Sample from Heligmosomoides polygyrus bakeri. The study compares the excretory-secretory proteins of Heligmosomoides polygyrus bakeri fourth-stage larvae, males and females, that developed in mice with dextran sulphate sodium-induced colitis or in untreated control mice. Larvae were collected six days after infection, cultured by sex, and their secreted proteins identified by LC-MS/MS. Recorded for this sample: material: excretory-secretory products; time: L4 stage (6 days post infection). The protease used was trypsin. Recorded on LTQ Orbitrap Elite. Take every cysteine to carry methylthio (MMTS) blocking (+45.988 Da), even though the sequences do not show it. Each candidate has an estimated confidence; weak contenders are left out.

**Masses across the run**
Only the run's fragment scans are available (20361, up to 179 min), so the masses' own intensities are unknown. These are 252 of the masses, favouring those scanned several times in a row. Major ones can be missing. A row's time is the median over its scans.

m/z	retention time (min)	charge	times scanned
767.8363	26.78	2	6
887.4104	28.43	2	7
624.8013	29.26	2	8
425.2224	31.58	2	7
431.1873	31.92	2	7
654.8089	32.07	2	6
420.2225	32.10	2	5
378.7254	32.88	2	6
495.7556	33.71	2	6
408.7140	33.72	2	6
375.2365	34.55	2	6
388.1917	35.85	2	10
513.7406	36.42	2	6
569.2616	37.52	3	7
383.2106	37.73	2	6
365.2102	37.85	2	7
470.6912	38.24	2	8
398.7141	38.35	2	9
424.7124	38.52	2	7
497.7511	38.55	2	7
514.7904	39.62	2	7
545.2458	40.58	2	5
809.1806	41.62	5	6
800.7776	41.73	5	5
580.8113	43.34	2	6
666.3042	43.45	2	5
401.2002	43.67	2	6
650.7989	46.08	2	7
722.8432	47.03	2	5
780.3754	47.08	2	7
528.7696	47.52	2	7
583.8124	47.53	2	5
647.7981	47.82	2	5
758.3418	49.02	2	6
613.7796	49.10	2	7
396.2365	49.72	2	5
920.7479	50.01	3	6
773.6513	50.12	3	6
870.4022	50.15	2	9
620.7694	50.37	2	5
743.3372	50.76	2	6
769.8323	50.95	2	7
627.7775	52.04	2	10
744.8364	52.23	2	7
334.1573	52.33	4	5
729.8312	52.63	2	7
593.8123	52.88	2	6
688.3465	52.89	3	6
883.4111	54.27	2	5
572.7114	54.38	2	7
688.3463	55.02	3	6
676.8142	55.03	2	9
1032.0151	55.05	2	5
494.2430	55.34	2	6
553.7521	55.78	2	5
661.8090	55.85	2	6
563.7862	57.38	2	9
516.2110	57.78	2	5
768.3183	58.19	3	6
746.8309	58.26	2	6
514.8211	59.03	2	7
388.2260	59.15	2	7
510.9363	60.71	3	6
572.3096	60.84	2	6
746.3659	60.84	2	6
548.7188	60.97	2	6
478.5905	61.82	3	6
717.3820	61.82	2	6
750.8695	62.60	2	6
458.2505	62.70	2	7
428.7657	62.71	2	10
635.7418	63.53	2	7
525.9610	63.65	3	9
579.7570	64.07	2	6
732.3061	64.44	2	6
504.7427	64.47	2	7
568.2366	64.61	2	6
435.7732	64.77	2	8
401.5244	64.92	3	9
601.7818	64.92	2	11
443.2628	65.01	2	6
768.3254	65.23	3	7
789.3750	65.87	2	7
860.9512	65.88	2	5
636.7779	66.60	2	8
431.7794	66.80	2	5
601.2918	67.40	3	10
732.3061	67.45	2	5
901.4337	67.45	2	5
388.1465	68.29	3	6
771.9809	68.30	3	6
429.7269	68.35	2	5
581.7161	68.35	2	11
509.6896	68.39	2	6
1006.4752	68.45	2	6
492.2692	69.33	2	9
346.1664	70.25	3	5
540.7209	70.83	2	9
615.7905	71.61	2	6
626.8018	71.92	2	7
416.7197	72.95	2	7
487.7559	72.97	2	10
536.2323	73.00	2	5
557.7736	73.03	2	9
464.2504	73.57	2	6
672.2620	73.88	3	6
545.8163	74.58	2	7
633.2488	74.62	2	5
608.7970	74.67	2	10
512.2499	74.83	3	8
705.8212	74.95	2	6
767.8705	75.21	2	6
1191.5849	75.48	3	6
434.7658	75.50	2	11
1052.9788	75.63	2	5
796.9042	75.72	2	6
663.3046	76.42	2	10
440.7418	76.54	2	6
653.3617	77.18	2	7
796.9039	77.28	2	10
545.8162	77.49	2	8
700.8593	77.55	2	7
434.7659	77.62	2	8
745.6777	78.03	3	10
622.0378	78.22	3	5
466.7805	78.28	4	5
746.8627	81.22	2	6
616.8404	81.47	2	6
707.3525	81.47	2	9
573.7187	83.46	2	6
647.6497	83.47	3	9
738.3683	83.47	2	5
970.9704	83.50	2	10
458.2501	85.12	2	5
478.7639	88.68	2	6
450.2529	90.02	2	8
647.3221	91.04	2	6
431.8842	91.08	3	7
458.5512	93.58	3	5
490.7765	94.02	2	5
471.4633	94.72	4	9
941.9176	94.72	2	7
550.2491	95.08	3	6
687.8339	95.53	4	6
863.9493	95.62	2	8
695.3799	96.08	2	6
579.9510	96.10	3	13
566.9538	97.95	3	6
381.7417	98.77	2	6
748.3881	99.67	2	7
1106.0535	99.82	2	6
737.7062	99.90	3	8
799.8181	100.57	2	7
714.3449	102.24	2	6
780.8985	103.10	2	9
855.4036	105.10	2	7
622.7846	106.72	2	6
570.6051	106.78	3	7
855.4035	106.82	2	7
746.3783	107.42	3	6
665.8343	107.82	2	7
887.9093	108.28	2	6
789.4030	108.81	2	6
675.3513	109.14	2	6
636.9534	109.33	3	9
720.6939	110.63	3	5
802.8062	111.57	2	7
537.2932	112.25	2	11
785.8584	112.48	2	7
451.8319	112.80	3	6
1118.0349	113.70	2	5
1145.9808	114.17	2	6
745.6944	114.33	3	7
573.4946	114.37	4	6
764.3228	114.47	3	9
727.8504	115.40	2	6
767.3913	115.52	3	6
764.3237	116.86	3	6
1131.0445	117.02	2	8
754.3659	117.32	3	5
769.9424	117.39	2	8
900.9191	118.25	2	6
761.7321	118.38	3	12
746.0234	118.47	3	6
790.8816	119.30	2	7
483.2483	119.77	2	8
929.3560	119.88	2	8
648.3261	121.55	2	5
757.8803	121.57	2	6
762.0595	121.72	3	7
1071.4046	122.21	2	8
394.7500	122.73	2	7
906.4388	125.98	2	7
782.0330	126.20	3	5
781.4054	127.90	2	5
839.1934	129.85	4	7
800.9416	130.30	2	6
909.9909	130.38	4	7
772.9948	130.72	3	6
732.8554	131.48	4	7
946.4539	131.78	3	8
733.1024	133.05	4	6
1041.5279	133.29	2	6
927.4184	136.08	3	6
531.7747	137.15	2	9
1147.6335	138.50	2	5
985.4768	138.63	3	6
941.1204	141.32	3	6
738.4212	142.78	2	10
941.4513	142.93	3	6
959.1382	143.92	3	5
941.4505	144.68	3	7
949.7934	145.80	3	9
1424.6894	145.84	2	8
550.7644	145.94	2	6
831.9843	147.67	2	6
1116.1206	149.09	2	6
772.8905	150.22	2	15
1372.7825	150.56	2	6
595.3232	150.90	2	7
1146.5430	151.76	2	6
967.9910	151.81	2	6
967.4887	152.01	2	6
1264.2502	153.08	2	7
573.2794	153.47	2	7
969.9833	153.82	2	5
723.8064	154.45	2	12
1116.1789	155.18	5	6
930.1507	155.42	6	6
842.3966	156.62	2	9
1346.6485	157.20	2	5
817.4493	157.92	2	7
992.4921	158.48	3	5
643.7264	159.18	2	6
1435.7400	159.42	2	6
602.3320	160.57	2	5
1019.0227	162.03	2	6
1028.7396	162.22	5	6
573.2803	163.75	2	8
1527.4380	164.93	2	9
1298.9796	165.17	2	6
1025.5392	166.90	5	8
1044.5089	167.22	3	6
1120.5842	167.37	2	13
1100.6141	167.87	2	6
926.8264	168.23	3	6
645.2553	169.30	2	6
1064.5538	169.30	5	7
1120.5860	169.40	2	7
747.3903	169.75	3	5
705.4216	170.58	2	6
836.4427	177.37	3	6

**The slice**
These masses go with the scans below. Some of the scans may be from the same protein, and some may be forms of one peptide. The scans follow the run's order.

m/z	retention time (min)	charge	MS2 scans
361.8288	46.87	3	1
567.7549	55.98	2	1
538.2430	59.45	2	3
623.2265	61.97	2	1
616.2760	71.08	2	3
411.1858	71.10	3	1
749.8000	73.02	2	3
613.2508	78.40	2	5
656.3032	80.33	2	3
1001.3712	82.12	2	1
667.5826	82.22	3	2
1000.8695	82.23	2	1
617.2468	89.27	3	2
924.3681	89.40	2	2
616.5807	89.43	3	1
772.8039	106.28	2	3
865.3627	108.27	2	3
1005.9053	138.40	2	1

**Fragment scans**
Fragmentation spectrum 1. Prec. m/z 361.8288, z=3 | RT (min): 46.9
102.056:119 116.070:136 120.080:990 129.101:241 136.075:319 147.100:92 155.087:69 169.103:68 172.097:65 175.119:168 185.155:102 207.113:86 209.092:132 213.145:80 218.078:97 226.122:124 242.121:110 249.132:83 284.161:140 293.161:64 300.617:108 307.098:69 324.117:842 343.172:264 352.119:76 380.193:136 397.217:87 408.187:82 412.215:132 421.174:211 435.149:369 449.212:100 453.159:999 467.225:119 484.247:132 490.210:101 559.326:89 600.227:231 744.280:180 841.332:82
Proposed peptide: NKPGSFECR, probability 99%
Source protein: EGF-like domain-containing protein (HPBE_LOCUS13416, A0A183FXV5)
Peak identities:
- y1 +R, 175.119
- y2 +C, 324.117
- y3 +E, 453.159
- y4 +F, 600.227
- y4++, 300.617
- y6 +GS, 744.280
- y7 +P, 841.332
- y7++, 421.174
- b4, 397.217
- b5 +S, 484.247
- y3-H2O, 435.149
- y3-H2O++, 218.078
- b2-NH3, 226.122
- b4-NH3, 380.193
- b5-NH3, 467.225
- immonium E, 102.056
- immonium F, 120.080

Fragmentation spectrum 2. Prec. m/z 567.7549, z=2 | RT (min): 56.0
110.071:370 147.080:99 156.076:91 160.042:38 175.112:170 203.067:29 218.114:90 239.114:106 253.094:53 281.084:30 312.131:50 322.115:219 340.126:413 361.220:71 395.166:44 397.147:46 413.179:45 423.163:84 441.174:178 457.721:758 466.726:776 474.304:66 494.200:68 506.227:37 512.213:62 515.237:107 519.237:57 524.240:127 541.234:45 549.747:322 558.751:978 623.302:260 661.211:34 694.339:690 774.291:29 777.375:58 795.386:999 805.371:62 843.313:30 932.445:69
Proposed peptide: SDHTACLSVR, probability 99%
Source protein: EGF-like domain-containing protein (HPBE_LOCUS13416, A0A183FXV5)
Peak identities:
- y3 +SVR, 361.220
- y4 +L, 474.304
- y5 +C, 623.302
- y6 +A, 694.339
- y7 +T, 795.386
- y8 +H, 932.445
- y8++, 466.726
- y9++ +D, 524.240
- b2 +SD, 203.067
- b3 +H, 340.126
- b4 +T, 441.174
- b5 +A, 512.213
- b6 +C, 661.211
- b7 +L, 774.291
- y7-H2O, 777.375
- y8-H2O++, 457.721
- y9-H2O++, 515.237
- b3-H2O, 322.115
- b4-H2O, 423.163
- b5-H2O, 494.200
- b8-H2O, 843.313
- a3, 312.131
- a4, 413.179
- precursor-H2O++, 558.751
- internal HT, 239.114
- internal DH, 253.094
- immonium H, 110.071

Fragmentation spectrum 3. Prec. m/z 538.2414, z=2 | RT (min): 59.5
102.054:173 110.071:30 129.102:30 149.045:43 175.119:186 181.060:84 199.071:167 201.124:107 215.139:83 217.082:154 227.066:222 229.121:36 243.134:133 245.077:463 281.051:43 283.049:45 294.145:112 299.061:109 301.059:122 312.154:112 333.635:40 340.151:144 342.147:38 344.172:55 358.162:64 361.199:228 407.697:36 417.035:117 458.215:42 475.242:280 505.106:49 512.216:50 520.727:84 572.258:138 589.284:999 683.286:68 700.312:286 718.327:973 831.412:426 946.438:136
Proposed peptide: EDLENNWR, probability 99%
Source protein: Kringle domain-containing protein (HPBE_LOCUS12192, A0A183FV87)
Peak identities:
- y1 +R, 175.119
- y2 +W, 361.199
- y3 +N, 475.242
- y4 +N, 589.284
- y5 +E, 718.327
- y6 +L, 831.412
- y7 +D, 946.438
- b2 +ED, 245.077
- b3 +L, 358.162
- y2-NH3, 344.172
- y3-NH3, 458.215
- y4-NH3, 572.258
- y5-H2O, 700.312
- y6-NH3++, 407.697
- b2-H2O, 227.066
- b3-H2O, 340.151
- a1, 102.054
- a2, 217.082
- internal DL-CO, 201.124
- internal LE-CO, 215.139
- internal DL, 229.121
- internal LE, 243.134

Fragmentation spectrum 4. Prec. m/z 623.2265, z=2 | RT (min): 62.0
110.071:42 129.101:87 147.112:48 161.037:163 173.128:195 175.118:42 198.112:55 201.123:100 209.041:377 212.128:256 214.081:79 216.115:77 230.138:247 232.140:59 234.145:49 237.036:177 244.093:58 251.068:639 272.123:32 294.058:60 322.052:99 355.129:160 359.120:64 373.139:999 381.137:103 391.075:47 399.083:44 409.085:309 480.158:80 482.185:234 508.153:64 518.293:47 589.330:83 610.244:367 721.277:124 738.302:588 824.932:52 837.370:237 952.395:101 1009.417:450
Proposed peptide: SCGDVQQTCGR, probability 99%
Source protein: EGF-like domain-containing protein (HPBE_LOCUS13416, A0A183FXV5)
Peak identities:
- y1 +R, 175.118
- y2 +G, 232.140
- y3 +C, 381.137
- y4 +T, 482.185
- y5 +Q, 610.244
- y6 +Q, 738.302
- y7 +V, 837.370
- y8 +D, 952.395
- y9 +G, 1009.417
- b2 +SC, 237.036
- b3 +G, 294.058
- b4 +D, 409.085
- b5 +V, 508.153
- y6-NH3, 721.277
- b4-H2O, 391.075
- a2, 209.041
- a5, 480.158
- internal GDV, 272.123
- internal CGD, 322.052

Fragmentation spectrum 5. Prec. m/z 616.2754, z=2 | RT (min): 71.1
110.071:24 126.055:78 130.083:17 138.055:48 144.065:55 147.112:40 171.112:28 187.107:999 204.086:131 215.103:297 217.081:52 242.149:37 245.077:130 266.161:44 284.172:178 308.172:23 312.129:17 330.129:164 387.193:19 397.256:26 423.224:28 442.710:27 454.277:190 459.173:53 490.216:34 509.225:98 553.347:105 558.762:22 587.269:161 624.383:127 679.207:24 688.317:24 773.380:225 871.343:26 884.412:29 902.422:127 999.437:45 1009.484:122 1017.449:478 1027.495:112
Proposed peptide: DVDECAVGLHK, probability 99%
Source protein: EGF-like domain-containing protein (HPBE_LOCUS13416, A0A183FXV5)
Peak identities:
- y1 +K, 147.112
- y2 +H, 284.172
- y3 +L, 397.256
- y4 +G, 454.277
- y5 +V, 553.347
- y6 +A, 624.383
- y7 +C, 773.380
- y7++, 387.193
- y8 +E, 902.422
- y9 +D, 1017.449
- y9++, 509.225
- y10++ +V, 558.762
- b2 +DV, 215.103
- b3 +D, 330.129
- b4 +E, 459.173
- b6 +CA, 679.207
- y2-H2O, 266.161
- y8-H2O, 884.412
- y8-H2O++, 442.710
- y9-H2O, 999.437
- a2, 187.107
- internal AV, 171.112
- internal DE-CO, 217.081
- internal DE, 245.077
- internal GLH, 308.172
- immonium H, 110.071

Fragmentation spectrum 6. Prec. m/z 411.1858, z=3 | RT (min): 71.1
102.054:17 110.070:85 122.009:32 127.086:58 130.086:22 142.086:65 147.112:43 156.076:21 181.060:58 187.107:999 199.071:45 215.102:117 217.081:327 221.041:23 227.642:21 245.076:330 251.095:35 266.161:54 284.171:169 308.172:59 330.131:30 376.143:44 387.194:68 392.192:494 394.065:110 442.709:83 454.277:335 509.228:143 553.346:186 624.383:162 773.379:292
The same neutral mass as scan 5, in a different charge state and at about the same time. Recurring here: that scan's y1, y2, y4, y5, y6, y7, y7++ and y9++.
Proposed peptide: DVDECAVGLHK, probability 99%
Source protein: EGF-like domain-containing protein (HPBE_LOCUS13416, A0A183FXV5)
Peak identities:
- y1 +K, 147.112
- y2 +H, 284.171
- y4 +GL, 454.277
- y4++, 227.642
- y5 +V, 553.346
- y6 +A, 624.383
- y7 +C, 773.379
- y7++, 387.194
- y9++ +DE, 509.228
- b2 +DV, 215.102
- b3 +D, 330.131
- y1-NH3, 130.086
- y2-H2O, 266.161
- y8-H2O++, 442.709
- a2, 187.107
- internal DE-CO, 217.081
- internal CA, 221.041
- internal DE, 245.076
- internal GLH, 308.172
- immonium E, 102.054
- immonium H, 110.070

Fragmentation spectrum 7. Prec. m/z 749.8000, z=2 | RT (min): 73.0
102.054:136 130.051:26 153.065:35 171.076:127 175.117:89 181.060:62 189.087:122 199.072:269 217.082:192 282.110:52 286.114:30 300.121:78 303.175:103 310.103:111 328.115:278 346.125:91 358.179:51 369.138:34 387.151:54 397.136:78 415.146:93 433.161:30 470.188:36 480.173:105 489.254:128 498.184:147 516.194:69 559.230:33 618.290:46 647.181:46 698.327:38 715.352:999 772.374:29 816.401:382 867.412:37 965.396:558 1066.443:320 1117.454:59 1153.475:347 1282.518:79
Proposed peptide: ESESTCTPEWQR, probability 99%
Source protein: EGF-like domain-containing protein (HPBE_LOCUS13416, A0A183FXV5)
Peak identities:
- y1 +R, 175.117
- y2 +Q, 303.175
- y3 +W, 489.254
- y5 +PE, 715.352
- y6 +T, 816.401
- y7 +C, 965.396
- y8 +T, 1066.443
- y9 +S, 1153.475
- y10 +E, 1282.518
- b2 +ES, 217.082
- b3 +E, 346.125
- b4 +S, 433.161
- y5-NH3, 698.327
- b2-H2O, 199.072
- b3-H2O, 328.115
- b4-H2O, 415.146
- b5-H2O, 516.194
- a1, 102.054
- a2, 189.087

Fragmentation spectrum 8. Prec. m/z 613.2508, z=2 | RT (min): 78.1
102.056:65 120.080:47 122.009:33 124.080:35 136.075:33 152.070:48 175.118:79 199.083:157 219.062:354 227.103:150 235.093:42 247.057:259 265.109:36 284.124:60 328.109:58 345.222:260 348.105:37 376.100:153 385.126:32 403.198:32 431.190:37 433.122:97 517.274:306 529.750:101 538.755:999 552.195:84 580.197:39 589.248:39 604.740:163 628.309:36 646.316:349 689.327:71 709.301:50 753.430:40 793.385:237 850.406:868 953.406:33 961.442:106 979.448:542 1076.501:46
Proposed peptide: CPEGFEGDGIR, probability 99%
Source protein: EGF-like domain-containing protein (HPBE_LOCUS13416, A0A183FXV5)
Peak identities:
- y1 +R, 175.118
- y3 +GI, 345.222
- y5 +GD, 517.274
- y6 +E, 646.316
- y7 +F, 793.385
- y8 +G, 850.406
- y9 +E, 979.448
- y10 +P, 1076.501
- y10++, 538.755
- b2 +CP, 247.057
- b3 +E, 376.100
- b4 +G, 433.122
- y6-H2O, 628.309
- y9-H2O, 961.442
- y10-H2O++, 529.750
- a1, 122.009
- a2, 219.062
- a3, 348.105
- precursor-NH3++, 604.740
- internal PE, 227.103
- internal PEG, 284.124
- internal PEGF, 431.190
- immonium E, 102.056
- immonium F, 120.080

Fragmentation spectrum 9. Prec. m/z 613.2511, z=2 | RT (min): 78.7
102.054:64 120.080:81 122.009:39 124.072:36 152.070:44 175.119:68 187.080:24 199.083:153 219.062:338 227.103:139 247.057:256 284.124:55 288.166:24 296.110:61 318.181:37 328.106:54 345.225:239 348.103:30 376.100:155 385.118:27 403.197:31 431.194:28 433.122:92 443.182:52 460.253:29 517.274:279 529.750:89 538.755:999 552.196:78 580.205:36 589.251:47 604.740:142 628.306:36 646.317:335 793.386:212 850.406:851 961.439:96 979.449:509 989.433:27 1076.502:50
The same precursor as scan 8. Shared peaks include scan 8's y3, y5, y6, y7, y8, y9, y10 and y10++.
Proposed peptide: CPEGFEGDGIR, probability 99%
Source protein: EGF-like domain-containing protein (HPBE_LOCUS13416, A0A183FXV5)
Peak identities:
- y1 +R, 175.119
- y3 +GI, 345.225
- y4 +D, 460.253
- y5 +G, 517.274
- y6 +E, 646.317
- y7 +F, 793.386
- y8 +G, 850.406
- y9 +E, 979.449
- y10 +P, 1076.502
- y10++, 538.755
- b2 +CP, 247.057
- b3 +E, 376.100
- b4 +G, 433.122
- y6-H2O, 628.306
- y9-H2O, 961.439
- y10-H2O++, 529.750
- a1, 122.009
- a2, 219.062
- a3, 348.103
- precursor-NH3++, 604.740
- internal PE, 227.103
- internal PEG, 284.124
- internal PEGF, 431.194
- immonium E, 102.054
- immonium F, 120.080

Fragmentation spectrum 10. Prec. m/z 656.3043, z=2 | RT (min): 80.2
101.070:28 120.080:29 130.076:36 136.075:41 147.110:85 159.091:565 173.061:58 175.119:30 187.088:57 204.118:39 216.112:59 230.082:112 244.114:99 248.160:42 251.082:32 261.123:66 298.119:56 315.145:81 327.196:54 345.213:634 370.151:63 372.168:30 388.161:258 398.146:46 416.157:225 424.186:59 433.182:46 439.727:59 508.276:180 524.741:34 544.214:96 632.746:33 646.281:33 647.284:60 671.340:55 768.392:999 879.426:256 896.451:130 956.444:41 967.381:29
Proposed peptide: DGGWQPYYPTK, probability 99%
Source protein: Kringle domain-containing protein (HPBE_LOCUS12192, A0A183FV87)
Peak identities:
- y1 +K, 147.110
- y2 +T, 248.160
- y3 +P, 345.213
- y4 +Y, 508.276
- y5 +Y, 671.340
- y6 +P, 768.392
- y7 +Q, 896.451
- b4, 416.157
- b5 +Q, 544.214
- y7-NH3, 879.426
- y7-H2O++, 439.727
- b4-H2O, 398.146
- a4, 388.161
- internal PY, 261.123
- internal WQ, 315.145
- internal GWQ, 372.168
- internal PYY, 424.186
- immonium Q, 101.070
- immonium Y, 136.075
- immonium W, 159.091

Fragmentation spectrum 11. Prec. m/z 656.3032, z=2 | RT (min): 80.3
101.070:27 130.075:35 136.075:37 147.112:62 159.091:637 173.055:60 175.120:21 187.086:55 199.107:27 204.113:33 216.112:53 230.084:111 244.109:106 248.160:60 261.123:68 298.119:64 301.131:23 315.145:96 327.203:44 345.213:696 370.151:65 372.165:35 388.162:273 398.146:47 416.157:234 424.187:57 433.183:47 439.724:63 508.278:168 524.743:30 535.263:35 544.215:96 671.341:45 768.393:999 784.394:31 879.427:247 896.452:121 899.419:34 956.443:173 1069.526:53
Same precursor as scan 10 and at about the same time. The peaks in common include scan 10's b5, y1, y2, y3, y4, y5, y6 and y7.
Proposed peptide: DGGWQPYYPTK, probability 99%
Source protein: Kringle domain-containing protein (HPBE_LOCUS12192, A0A183FV87)
Peak identities:
- y1 +K, 147.112
- y2 +T, 248.160
- y3 +P, 345.213
- y4 +Y, 508.278
- y5 +Y, 671.341
- y6 +P, 768.393
- y7 +Q, 896.452
- b2 +DG, 173.055
- b4 +GW, 416.157
- b5 +Q, 544.215
- y3-H2O, 327.203
- y7-NH3, 879.427
- y7-H2O++, 439.724
- b4-H2O, 398.146
- a4, 388.162
- internal PT, 199.107
- internal GW-CO, 216.112
- internal GW, 244.109
- internal PY, 261.123
- internal GGW, 301.131
- internal WQ, 315.145
- internal GWQ, 372.165
- internal PYY, 424.187
- immonium Q, 101.070
- immonium Y, 136.075
- immonium W, 159.091

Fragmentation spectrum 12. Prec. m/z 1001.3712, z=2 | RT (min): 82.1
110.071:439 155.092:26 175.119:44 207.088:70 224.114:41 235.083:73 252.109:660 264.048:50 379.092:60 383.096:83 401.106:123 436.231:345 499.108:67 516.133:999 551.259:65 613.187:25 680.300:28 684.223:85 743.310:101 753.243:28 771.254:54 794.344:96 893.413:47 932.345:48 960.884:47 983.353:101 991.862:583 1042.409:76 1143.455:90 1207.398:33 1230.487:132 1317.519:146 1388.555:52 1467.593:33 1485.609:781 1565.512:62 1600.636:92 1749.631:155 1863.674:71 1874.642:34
Proposed peptide: HNCDPASSTCVNEDGGFR picked at isotope +1, probability 99%
Source protein: EGF-like domain-containing protein (HPBE_LOCUS13416, A0A183FXV5)
Peak identities:
- y1 +R, 175.119
- y4 +GGF, 436.231
- y5 +D, 551.259
- y6 +E, 680.300
- y7 +N, 794.344
- y8 +V, 893.413
- y9 +C, 1042.409
- y10 +T, 1143.455
- y11 +S, 1230.487
- y12 +S, 1317.519
- y13 +A, 1388.555
- y14 +P, 1485.609
- y14++, 743.310
- y15 +D, 1600.636
- y16 +C, 1749.631
- y17 +N, 1863.674
- y17++, 932.345
- b2 +HN, 252.109
- b3 +C, 401.106
- b4 +D, 516.133
- b5 +P, 613.187
- b6 +A, 684.223
- b7 +S, 771.254
- b11, 1207.398
- b14 +NED, 1565.512
- y14-H2O, 1467.593
- b2-NH3, 235.083
- b3-H2O, 383.096
- b4-NH3, 499.108
- b7-H2O, 753.243
- a2, 224.114
- precursor-H2O++, 991.862
- internal NC, 264.048
- immonium H, 110.071

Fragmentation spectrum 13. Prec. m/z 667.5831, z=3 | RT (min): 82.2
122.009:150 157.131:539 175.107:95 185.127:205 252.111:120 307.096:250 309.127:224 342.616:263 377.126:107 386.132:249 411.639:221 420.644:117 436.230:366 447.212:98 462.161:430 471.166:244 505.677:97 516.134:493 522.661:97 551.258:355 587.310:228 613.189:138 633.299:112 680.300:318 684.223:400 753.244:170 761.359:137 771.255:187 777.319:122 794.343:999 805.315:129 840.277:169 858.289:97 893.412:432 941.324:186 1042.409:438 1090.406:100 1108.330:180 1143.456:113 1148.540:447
Proposed peptide: HNCDPASSTCVNEDGGFR, probability 99%
Source protein: EGF-like domain-containing protein (HPBE_LOCUS13416, A0A183FXV5)
Peak identities:
- y4, 436.230
- y5 +D, 551.258
- y6 +E, 680.300
- y7 +N, 794.343
- y8 +V, 893.412
- y8++, 447.212
- y9 +C, 1042.409
- y10 +T, 1143.456
- b2 +HN, 252.111
- b4 +CD, 516.134
- b5 +P, 613.189
- b5++, 307.096
- b6 +A, 684.223
- b6++, 342.616
- b7 +S, 771.255
- b7++, 386.132
- b8 +S, 858.289
- b10 +TC, 1108.330
- b16++, 840.277
- y7-NH3, 777.319
- b7-H2O, 753.244
- b7-H2O++, 377.126
- b8-H2O++, 420.644
- b9-H2O, 941.324
- b9-H2O++, 471.166

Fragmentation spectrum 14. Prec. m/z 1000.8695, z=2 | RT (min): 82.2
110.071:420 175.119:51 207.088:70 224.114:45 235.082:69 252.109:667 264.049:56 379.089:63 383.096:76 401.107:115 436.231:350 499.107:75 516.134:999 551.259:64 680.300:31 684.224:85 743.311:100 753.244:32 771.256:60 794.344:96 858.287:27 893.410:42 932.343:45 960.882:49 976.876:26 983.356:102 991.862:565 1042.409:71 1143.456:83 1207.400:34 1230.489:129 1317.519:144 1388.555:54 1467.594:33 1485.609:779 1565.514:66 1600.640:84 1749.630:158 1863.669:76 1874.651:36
Same neutral mass as scan 13, at another charge and at about the same time. The peaks in common include that scan's b8, y4, y5, y6, y7, y8, y9 and y10.
Proposed peptide: HNCDPASSTCVNEDGGFR, probability 99%
Source protein: EGF-like domain-containing protein (HPBE_LOCUS13416, A0A183FXV5)
Peak identities:
- y1 +R, 175.119
- y4 +GGF, 436.231
- y5 +D, 551.259
- y6 +E, 680.300
- y7 +N, 794.344
- y8 +V, 893.410
- y9 +C, 1042.409
- y10 +T, 1143.456
- y11 +S, 1230.489
- y12 +S, 1317.519
- y13 +A, 1388.555
- y14 +P, 1485.609
- y14++, 743.311
- y15 +D, 1600.640
- y16 +C, 1749.630
- y17 +N, 1863.669
- y17++, 932.343
- b2 +HN, 252.109
- b3 +C, 401.107
- b4 +D, 516.134
- b6 +PA, 684.224
- b7 +S, 771.256
- b8 +S, 858.287
- b11 +TCV, 1207.400
- b14 +NED, 1565.514
- y14-H2O, 1467.594
- b2-NH3, 235.082
- b3-H2O, 383.096
- b4-NH3, 499.107
- b7-H2O, 753.244
- a2, 224.114
- precursor-H2O++, 991.862
- internal NC, 264.049
- immonium H, 110.071

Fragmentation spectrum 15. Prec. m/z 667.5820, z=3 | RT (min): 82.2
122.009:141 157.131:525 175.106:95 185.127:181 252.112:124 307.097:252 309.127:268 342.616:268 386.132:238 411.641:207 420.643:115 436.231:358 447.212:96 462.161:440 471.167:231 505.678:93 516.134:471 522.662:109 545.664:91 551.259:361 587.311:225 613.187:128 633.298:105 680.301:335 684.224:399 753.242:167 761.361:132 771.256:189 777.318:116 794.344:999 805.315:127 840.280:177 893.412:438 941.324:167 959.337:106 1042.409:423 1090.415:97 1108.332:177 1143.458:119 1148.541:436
Same neutral mass as scan 14, at another charge and at about the same time. The peaks in common include that scan's b7, y4, y5, y6, y7, y8, y9 and y10.
Proposed peptide: HNCDPASSTCVNEDGGFR, probability 99%
Source protein: EGF-like domain-containing protein (HPBE_LOCUS13416, A0A183FXV5)
Peak identities:
- y4, 436.231
- y5 +D, 551.259
- y6 +E, 680.301
- y7 +N, 794.344
- y8 +V, 893.412
- y8++, 447.212
- y9 +C, 1042.409
- y10 +T, 1143.458
- b2 +HN, 252.112
- b4 +CD, 516.134
- b5 +P, 613.187
- b5++, 307.097
- b6 +A, 684.224
- b6++, 342.616
- b7 +S, 771.256
- b7++, 386.132
- b9 +ST, 959.337
- b10 +C, 1108.332
- b16++, 840.280
- y7-NH3, 777.318
- b7-H2O, 753.242
- b8-H2O++, 420.643
- b9-H2O, 941.324
- b9-H2O++, 471.167
- b10-H2O++, 545.664

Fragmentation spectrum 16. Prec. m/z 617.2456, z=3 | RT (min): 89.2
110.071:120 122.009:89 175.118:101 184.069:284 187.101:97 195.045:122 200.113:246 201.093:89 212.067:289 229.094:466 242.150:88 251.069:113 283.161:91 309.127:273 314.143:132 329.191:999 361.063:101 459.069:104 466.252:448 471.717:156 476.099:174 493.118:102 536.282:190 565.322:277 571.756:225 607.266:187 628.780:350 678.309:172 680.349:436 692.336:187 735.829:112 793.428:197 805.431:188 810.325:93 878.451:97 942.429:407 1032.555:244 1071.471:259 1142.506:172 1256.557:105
Proposed peptide: NNCDVNAECIDVHPGR picked at isotope +2, probability 90%
Source protein: EGF-like domain-containing protein (HPBE_LOCUS13416, A0A183FXV5)
Peak identities:
- y1 +R, 175.118
- y3 +PG, 329.191
- y4 +H, 466.252
- y5 +V, 565.322
- y5++, 283.161
- y6 +D, 680.349
- y7 +I, 793.428
- y8 +C, 942.429
- y8++, 471.717
- y9 +E, 1071.471
- y10 +A, 1142.506
- y10++, 571.756
- y11 +N, 1256.557
- y11++, 628.780
- y12++ +V, 678.309
- y13++ +D, 735.829
- y14++ +C, 810.325
- b2 +NN, 229.094
- b4 +CD, 493.118
- b2-NH3, 212.067
- b3-NH3, 361.063
- b4-NH3, 476.099
- immonium H, 110.071

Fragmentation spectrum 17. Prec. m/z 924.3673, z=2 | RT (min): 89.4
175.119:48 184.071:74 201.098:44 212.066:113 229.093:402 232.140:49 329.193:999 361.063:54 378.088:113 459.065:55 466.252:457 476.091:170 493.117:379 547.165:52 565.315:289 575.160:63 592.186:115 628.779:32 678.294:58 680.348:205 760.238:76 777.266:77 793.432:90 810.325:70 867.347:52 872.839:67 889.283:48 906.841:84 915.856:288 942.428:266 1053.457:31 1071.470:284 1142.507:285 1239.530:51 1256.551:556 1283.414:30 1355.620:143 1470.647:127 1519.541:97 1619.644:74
Proposed peptide: NNCDVNAECIDVHPGR, probability 99%
Source protein: EGF-like domain-containing protein (HPBE_LOCUS13416, A0A183FXV5)
Peak identities:
- y1 +R, 175.119
- y2 +G, 232.140
- y3 +P, 329.193
- y4 +H, 466.252
- y5 +V, 565.315
- y6 +D, 680.348
- y7 +I, 793.432
- y8 +C, 942.428
- y9 +E, 1071.470
- y10 +A, 1142.507
- y11 +N, 1256.551
- y11++, 628.779
- y12 +V, 1355.620
- y13 +D, 1470.647
- y14 +C, 1619.644
- y14++, 810.325
- y15++ +N, 867.347
- b2 +NN, 229.093
- b3 +C, 378.088
- b4 +D, 493.117
- b5 +V, 592.186
- b7 +NA, 777.266
- b11, 1283.414
- b13 +VH, 1519.541
- y9-H2O, 1053.457
- y11-NH3, 1239.530
- b2-NH3, 212.066
- b3-NH3, 361.063
- b4-NH3, 476.091
- b5-NH3, 575.160
- b7-NH3, 760.238
- b8-NH3, 889.283
- a2, 201.098
- precursor-NH3++, 915.856

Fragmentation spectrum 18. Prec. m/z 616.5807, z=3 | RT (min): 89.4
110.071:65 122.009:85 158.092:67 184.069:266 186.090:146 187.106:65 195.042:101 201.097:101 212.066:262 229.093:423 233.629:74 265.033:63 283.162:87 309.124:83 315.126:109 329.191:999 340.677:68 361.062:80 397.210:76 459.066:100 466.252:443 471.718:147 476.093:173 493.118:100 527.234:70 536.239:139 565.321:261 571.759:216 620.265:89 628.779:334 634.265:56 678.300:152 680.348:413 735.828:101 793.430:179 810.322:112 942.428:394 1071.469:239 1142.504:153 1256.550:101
The same neutral mass as scan 17, at another charge and at about the same time. Shared peaks include that scan's y6, y7, y8, y9, y10, y11, y11++ and y14++.
Proposed peptide: NNCDVNAECIDVHPGR, probability 99%
Source protein: EGF-like domain-containing protein (HPBE_LOCUS13416, A0A183FXV5)
Peak identities:
- y3 +PGR, 329.191
- y4 +H, 466.252
- y4++, 233.629
- y5 +V, 565.321
- y5++, 283.162
- y6 +D, 680.348
- y6++, 340.677
- y7 +I, 793.430
- y8 +C, 942.428
- y8++, 471.718
- y9 +E, 1071.469
- y9++, 536.239
- y10 +A, 1142.504
- y10++, 571.759
- y11 +N, 1256.550
- y11++, 628.779
- y13++ +DV, 735.828
- y14++ +C, 810.322
- b2 +NN, 229.093
- b4 +CD, 493.118
- y1-NH3, 158.092
- y9-H2O++, 527.234
- y11-NH3++, 620.265
- b2-NH3, 212.066
- b3-NH3, 361.062
- b4-NH3, 476.093
- a2, 201.097
- internal CD, 265.033
- immonium H, 110.071

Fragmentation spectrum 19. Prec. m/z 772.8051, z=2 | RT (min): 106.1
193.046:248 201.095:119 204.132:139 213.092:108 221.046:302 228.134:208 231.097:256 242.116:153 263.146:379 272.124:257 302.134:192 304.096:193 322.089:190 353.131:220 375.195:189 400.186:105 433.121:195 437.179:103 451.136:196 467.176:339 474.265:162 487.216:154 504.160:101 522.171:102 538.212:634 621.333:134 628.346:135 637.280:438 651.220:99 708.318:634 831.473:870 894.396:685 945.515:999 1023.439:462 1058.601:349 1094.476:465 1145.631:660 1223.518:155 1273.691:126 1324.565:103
Proposed peptide: ACTEAEWAVANCGK, probability 99%
Source protein: EGF-like domain-containing protein (HPBE_LOCUS13416, A0A183FXV5)
Peak identities:
- y2 +GK, 204.132
- y3 +C, 353.131
- y4 +N, 467.176
- y5 +A, 538.212
- y6 +V, 637.280
- y7 +A, 708.318
- y8 +W, 894.396
- y9 +E, 1023.439
- y10 +A, 1094.476
- y11 +E, 1223.518
- y12 +T, 1324.565
- b3 +ACT, 322.089
- b4 +E, 451.136
- b5 +A, 522.171
- b4-H2O, 433.121
- b5-H2O, 504.160
- a2, 193.046
- internal TE, 231.097
- internal TEA, 302.134

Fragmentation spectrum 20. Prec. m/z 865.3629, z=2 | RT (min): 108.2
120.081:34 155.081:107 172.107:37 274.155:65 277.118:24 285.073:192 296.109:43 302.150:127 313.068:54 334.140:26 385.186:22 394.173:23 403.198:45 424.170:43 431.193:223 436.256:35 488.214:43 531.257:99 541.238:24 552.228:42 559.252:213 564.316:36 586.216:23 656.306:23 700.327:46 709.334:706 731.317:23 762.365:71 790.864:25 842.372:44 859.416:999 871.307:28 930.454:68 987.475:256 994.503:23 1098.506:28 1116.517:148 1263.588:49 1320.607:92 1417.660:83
Proposed peptide: CYPGFEGAPPLQQCK, probability 99%
Source protein: EGF-like domain-containing protein (HPBE_LOCUS13416, A0A183FXV5)
Peak identities:
- y2 +CK, 296.109
- y3 +Q, 424.170
- y4 +Q, 552.228
- y6 +PL, 762.365
- y7 +P, 859.416
- y8 +A, 930.454
- y9 +G, 987.475
- y10 +E, 1116.517
- y11 +F, 1263.588
- y12 +G, 1320.607
- y13 +P, 1417.660
- y13++, 709.334
- y14++ +Y, 790.864
- b2 +CY, 313.068
- b8, 871.307
- y10-H2O, 1098.506
- y13-H2O++, 700.327
- a2, 285.073
- internal PG, 155.081
- internal FE, 277.118
- internal PGF, 302.150
- internal GFE, 334.140
- internal PGFE, 431.193
- internal PPLQ, 436.256
- internal PGFEG, 488.214
- internal PGFEGA, 559.252
- internal PPLQQ, 564.316
- immonium F, 120.081

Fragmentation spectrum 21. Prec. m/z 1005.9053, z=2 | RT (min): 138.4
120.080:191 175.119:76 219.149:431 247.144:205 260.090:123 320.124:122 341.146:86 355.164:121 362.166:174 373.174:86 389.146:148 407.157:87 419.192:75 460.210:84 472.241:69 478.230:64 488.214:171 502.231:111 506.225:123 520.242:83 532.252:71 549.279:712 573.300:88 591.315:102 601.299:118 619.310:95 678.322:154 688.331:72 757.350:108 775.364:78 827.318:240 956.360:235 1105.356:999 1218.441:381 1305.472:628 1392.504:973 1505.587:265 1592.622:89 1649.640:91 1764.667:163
Proposed peptide: VFDGSLSSICECEPNYR, probability 99%
Source protein: EGF-like domain-containing protein (HPBE_LOCUS13416, A0A183FXV5)
Peak identities:
- y1 +R, 175.119
- y4 +PNY, 549.279
- y5 +E, 678.322
- y6 +C, 827.318
- y7 +E, 956.360
- y8 +C, 1105.356
- y9 +I, 1218.441
- y10 +S, 1305.472
- y11 +S, 1392.504
- y12 +L, 1505.587
- y13 +S, 1592.622
- y14 +G, 1649.640
- y15 +D, 1764.667
- b2 +VF, 247.144
- b4 +DG, 419.192
- b5 +S, 506.225
- b6 +L, 619.310
- y4-NH3, 532.252
- b5-H2O, 488.214
- b6-H2O, 601.299
- b7-H2O, 688.331
- b8-H2O, 775.364
- a2, 219.149
- a5, 478.230
- a6, 591.315
- internal DGS, 260.090
- internal FDG, 320.124
- internal EPN, 341.146
- internal DGSL, 373.174
- internal FDGS, 407.157
- immonium F, 120.080

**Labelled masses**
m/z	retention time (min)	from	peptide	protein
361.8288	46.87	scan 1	NKPGSFECR	EGF-like domain-containing protein (A0A183FXV5)
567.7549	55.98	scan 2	SDHTACLSVR	EGF-like domain-containing protein (A0A183FXV5)
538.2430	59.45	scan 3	EDLENNWR	Kringle domain-containing protein (A0A183FV87)
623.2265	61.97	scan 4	SCGDVQQTCGR	EGF-like domain-containing protein (A0A183FXV5)
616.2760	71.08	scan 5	DVDECAVGLHK	EGF-like domain-containing protein (A0A183FXV5)
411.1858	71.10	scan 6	DVDECAVGLHK	EGF-like domain-containing protein (A0A183FXV5)
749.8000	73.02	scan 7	ESESTCTPEWQR	EGF-like domain-containing protein (A0A183FXV5)
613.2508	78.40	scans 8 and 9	CPEGFEGDGIR	EGF-like domain-containing protein (A0A183FXV5)
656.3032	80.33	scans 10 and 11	DGGWQPYYPTK	Kringle domain-containing protein (A0A183FV87)
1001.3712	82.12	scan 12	HNCDPASSTCVNEDGGFR picked at isotope +1	EGF-like domain-containing protein (A0A183FXV5)
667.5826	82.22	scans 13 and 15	HNCDPASSTCVNEDGGFR	EGF-like domain-containing protein (A0A183FXV5)
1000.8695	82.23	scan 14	HNCDPASSTCVNEDGGFR	EGF-like domain-containing protein (A0A183FXV5)
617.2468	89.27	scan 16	NNCDVNAECIDVHPGR picked at isotope +2	EGF-like domain-containing protein (A0A183FXV5)
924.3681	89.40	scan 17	NNCDVNAECIDVHPGR	EGF-like domain-containing protein (A0A183FXV5)
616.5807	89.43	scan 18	NNCDVNAECIDVHPGR	EGF-like domain-containing protein (A0A183FXV5)
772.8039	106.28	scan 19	ACTEAEWAVANCGK	EGF-like domain-containing protein (A0A183FXV5)
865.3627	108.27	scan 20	CYPGFEGAPPLQQCK	EGF-like domain-containing protein (A0A183FXV5)
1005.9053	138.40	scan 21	VFDGSLSSICECEPNYR	EGF-like domain-containing protein (A0A183FXV5)

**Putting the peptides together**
- Scans 1, 2, 4, 5, 6, 7, 8, 9, 12, 13, 14, 15, 16, 17, 18, 19, 20 and 21: 11 peptides of EGF-like domain-containing protein (HPBE_LOCUS13416, A0A183FXV5). These scans cover residues 33-58, 105-118, 207-226, 235-272, 291-308, 378-389 and 437-452 of its 525 residues.
- Scans 3, 10 and 11: 2 peptides of Kringle domain-containing protein (HPBE_LOCUS12192, A0A183FV87). These scans cover residues 31-38 and 68-78 of its 83 residues.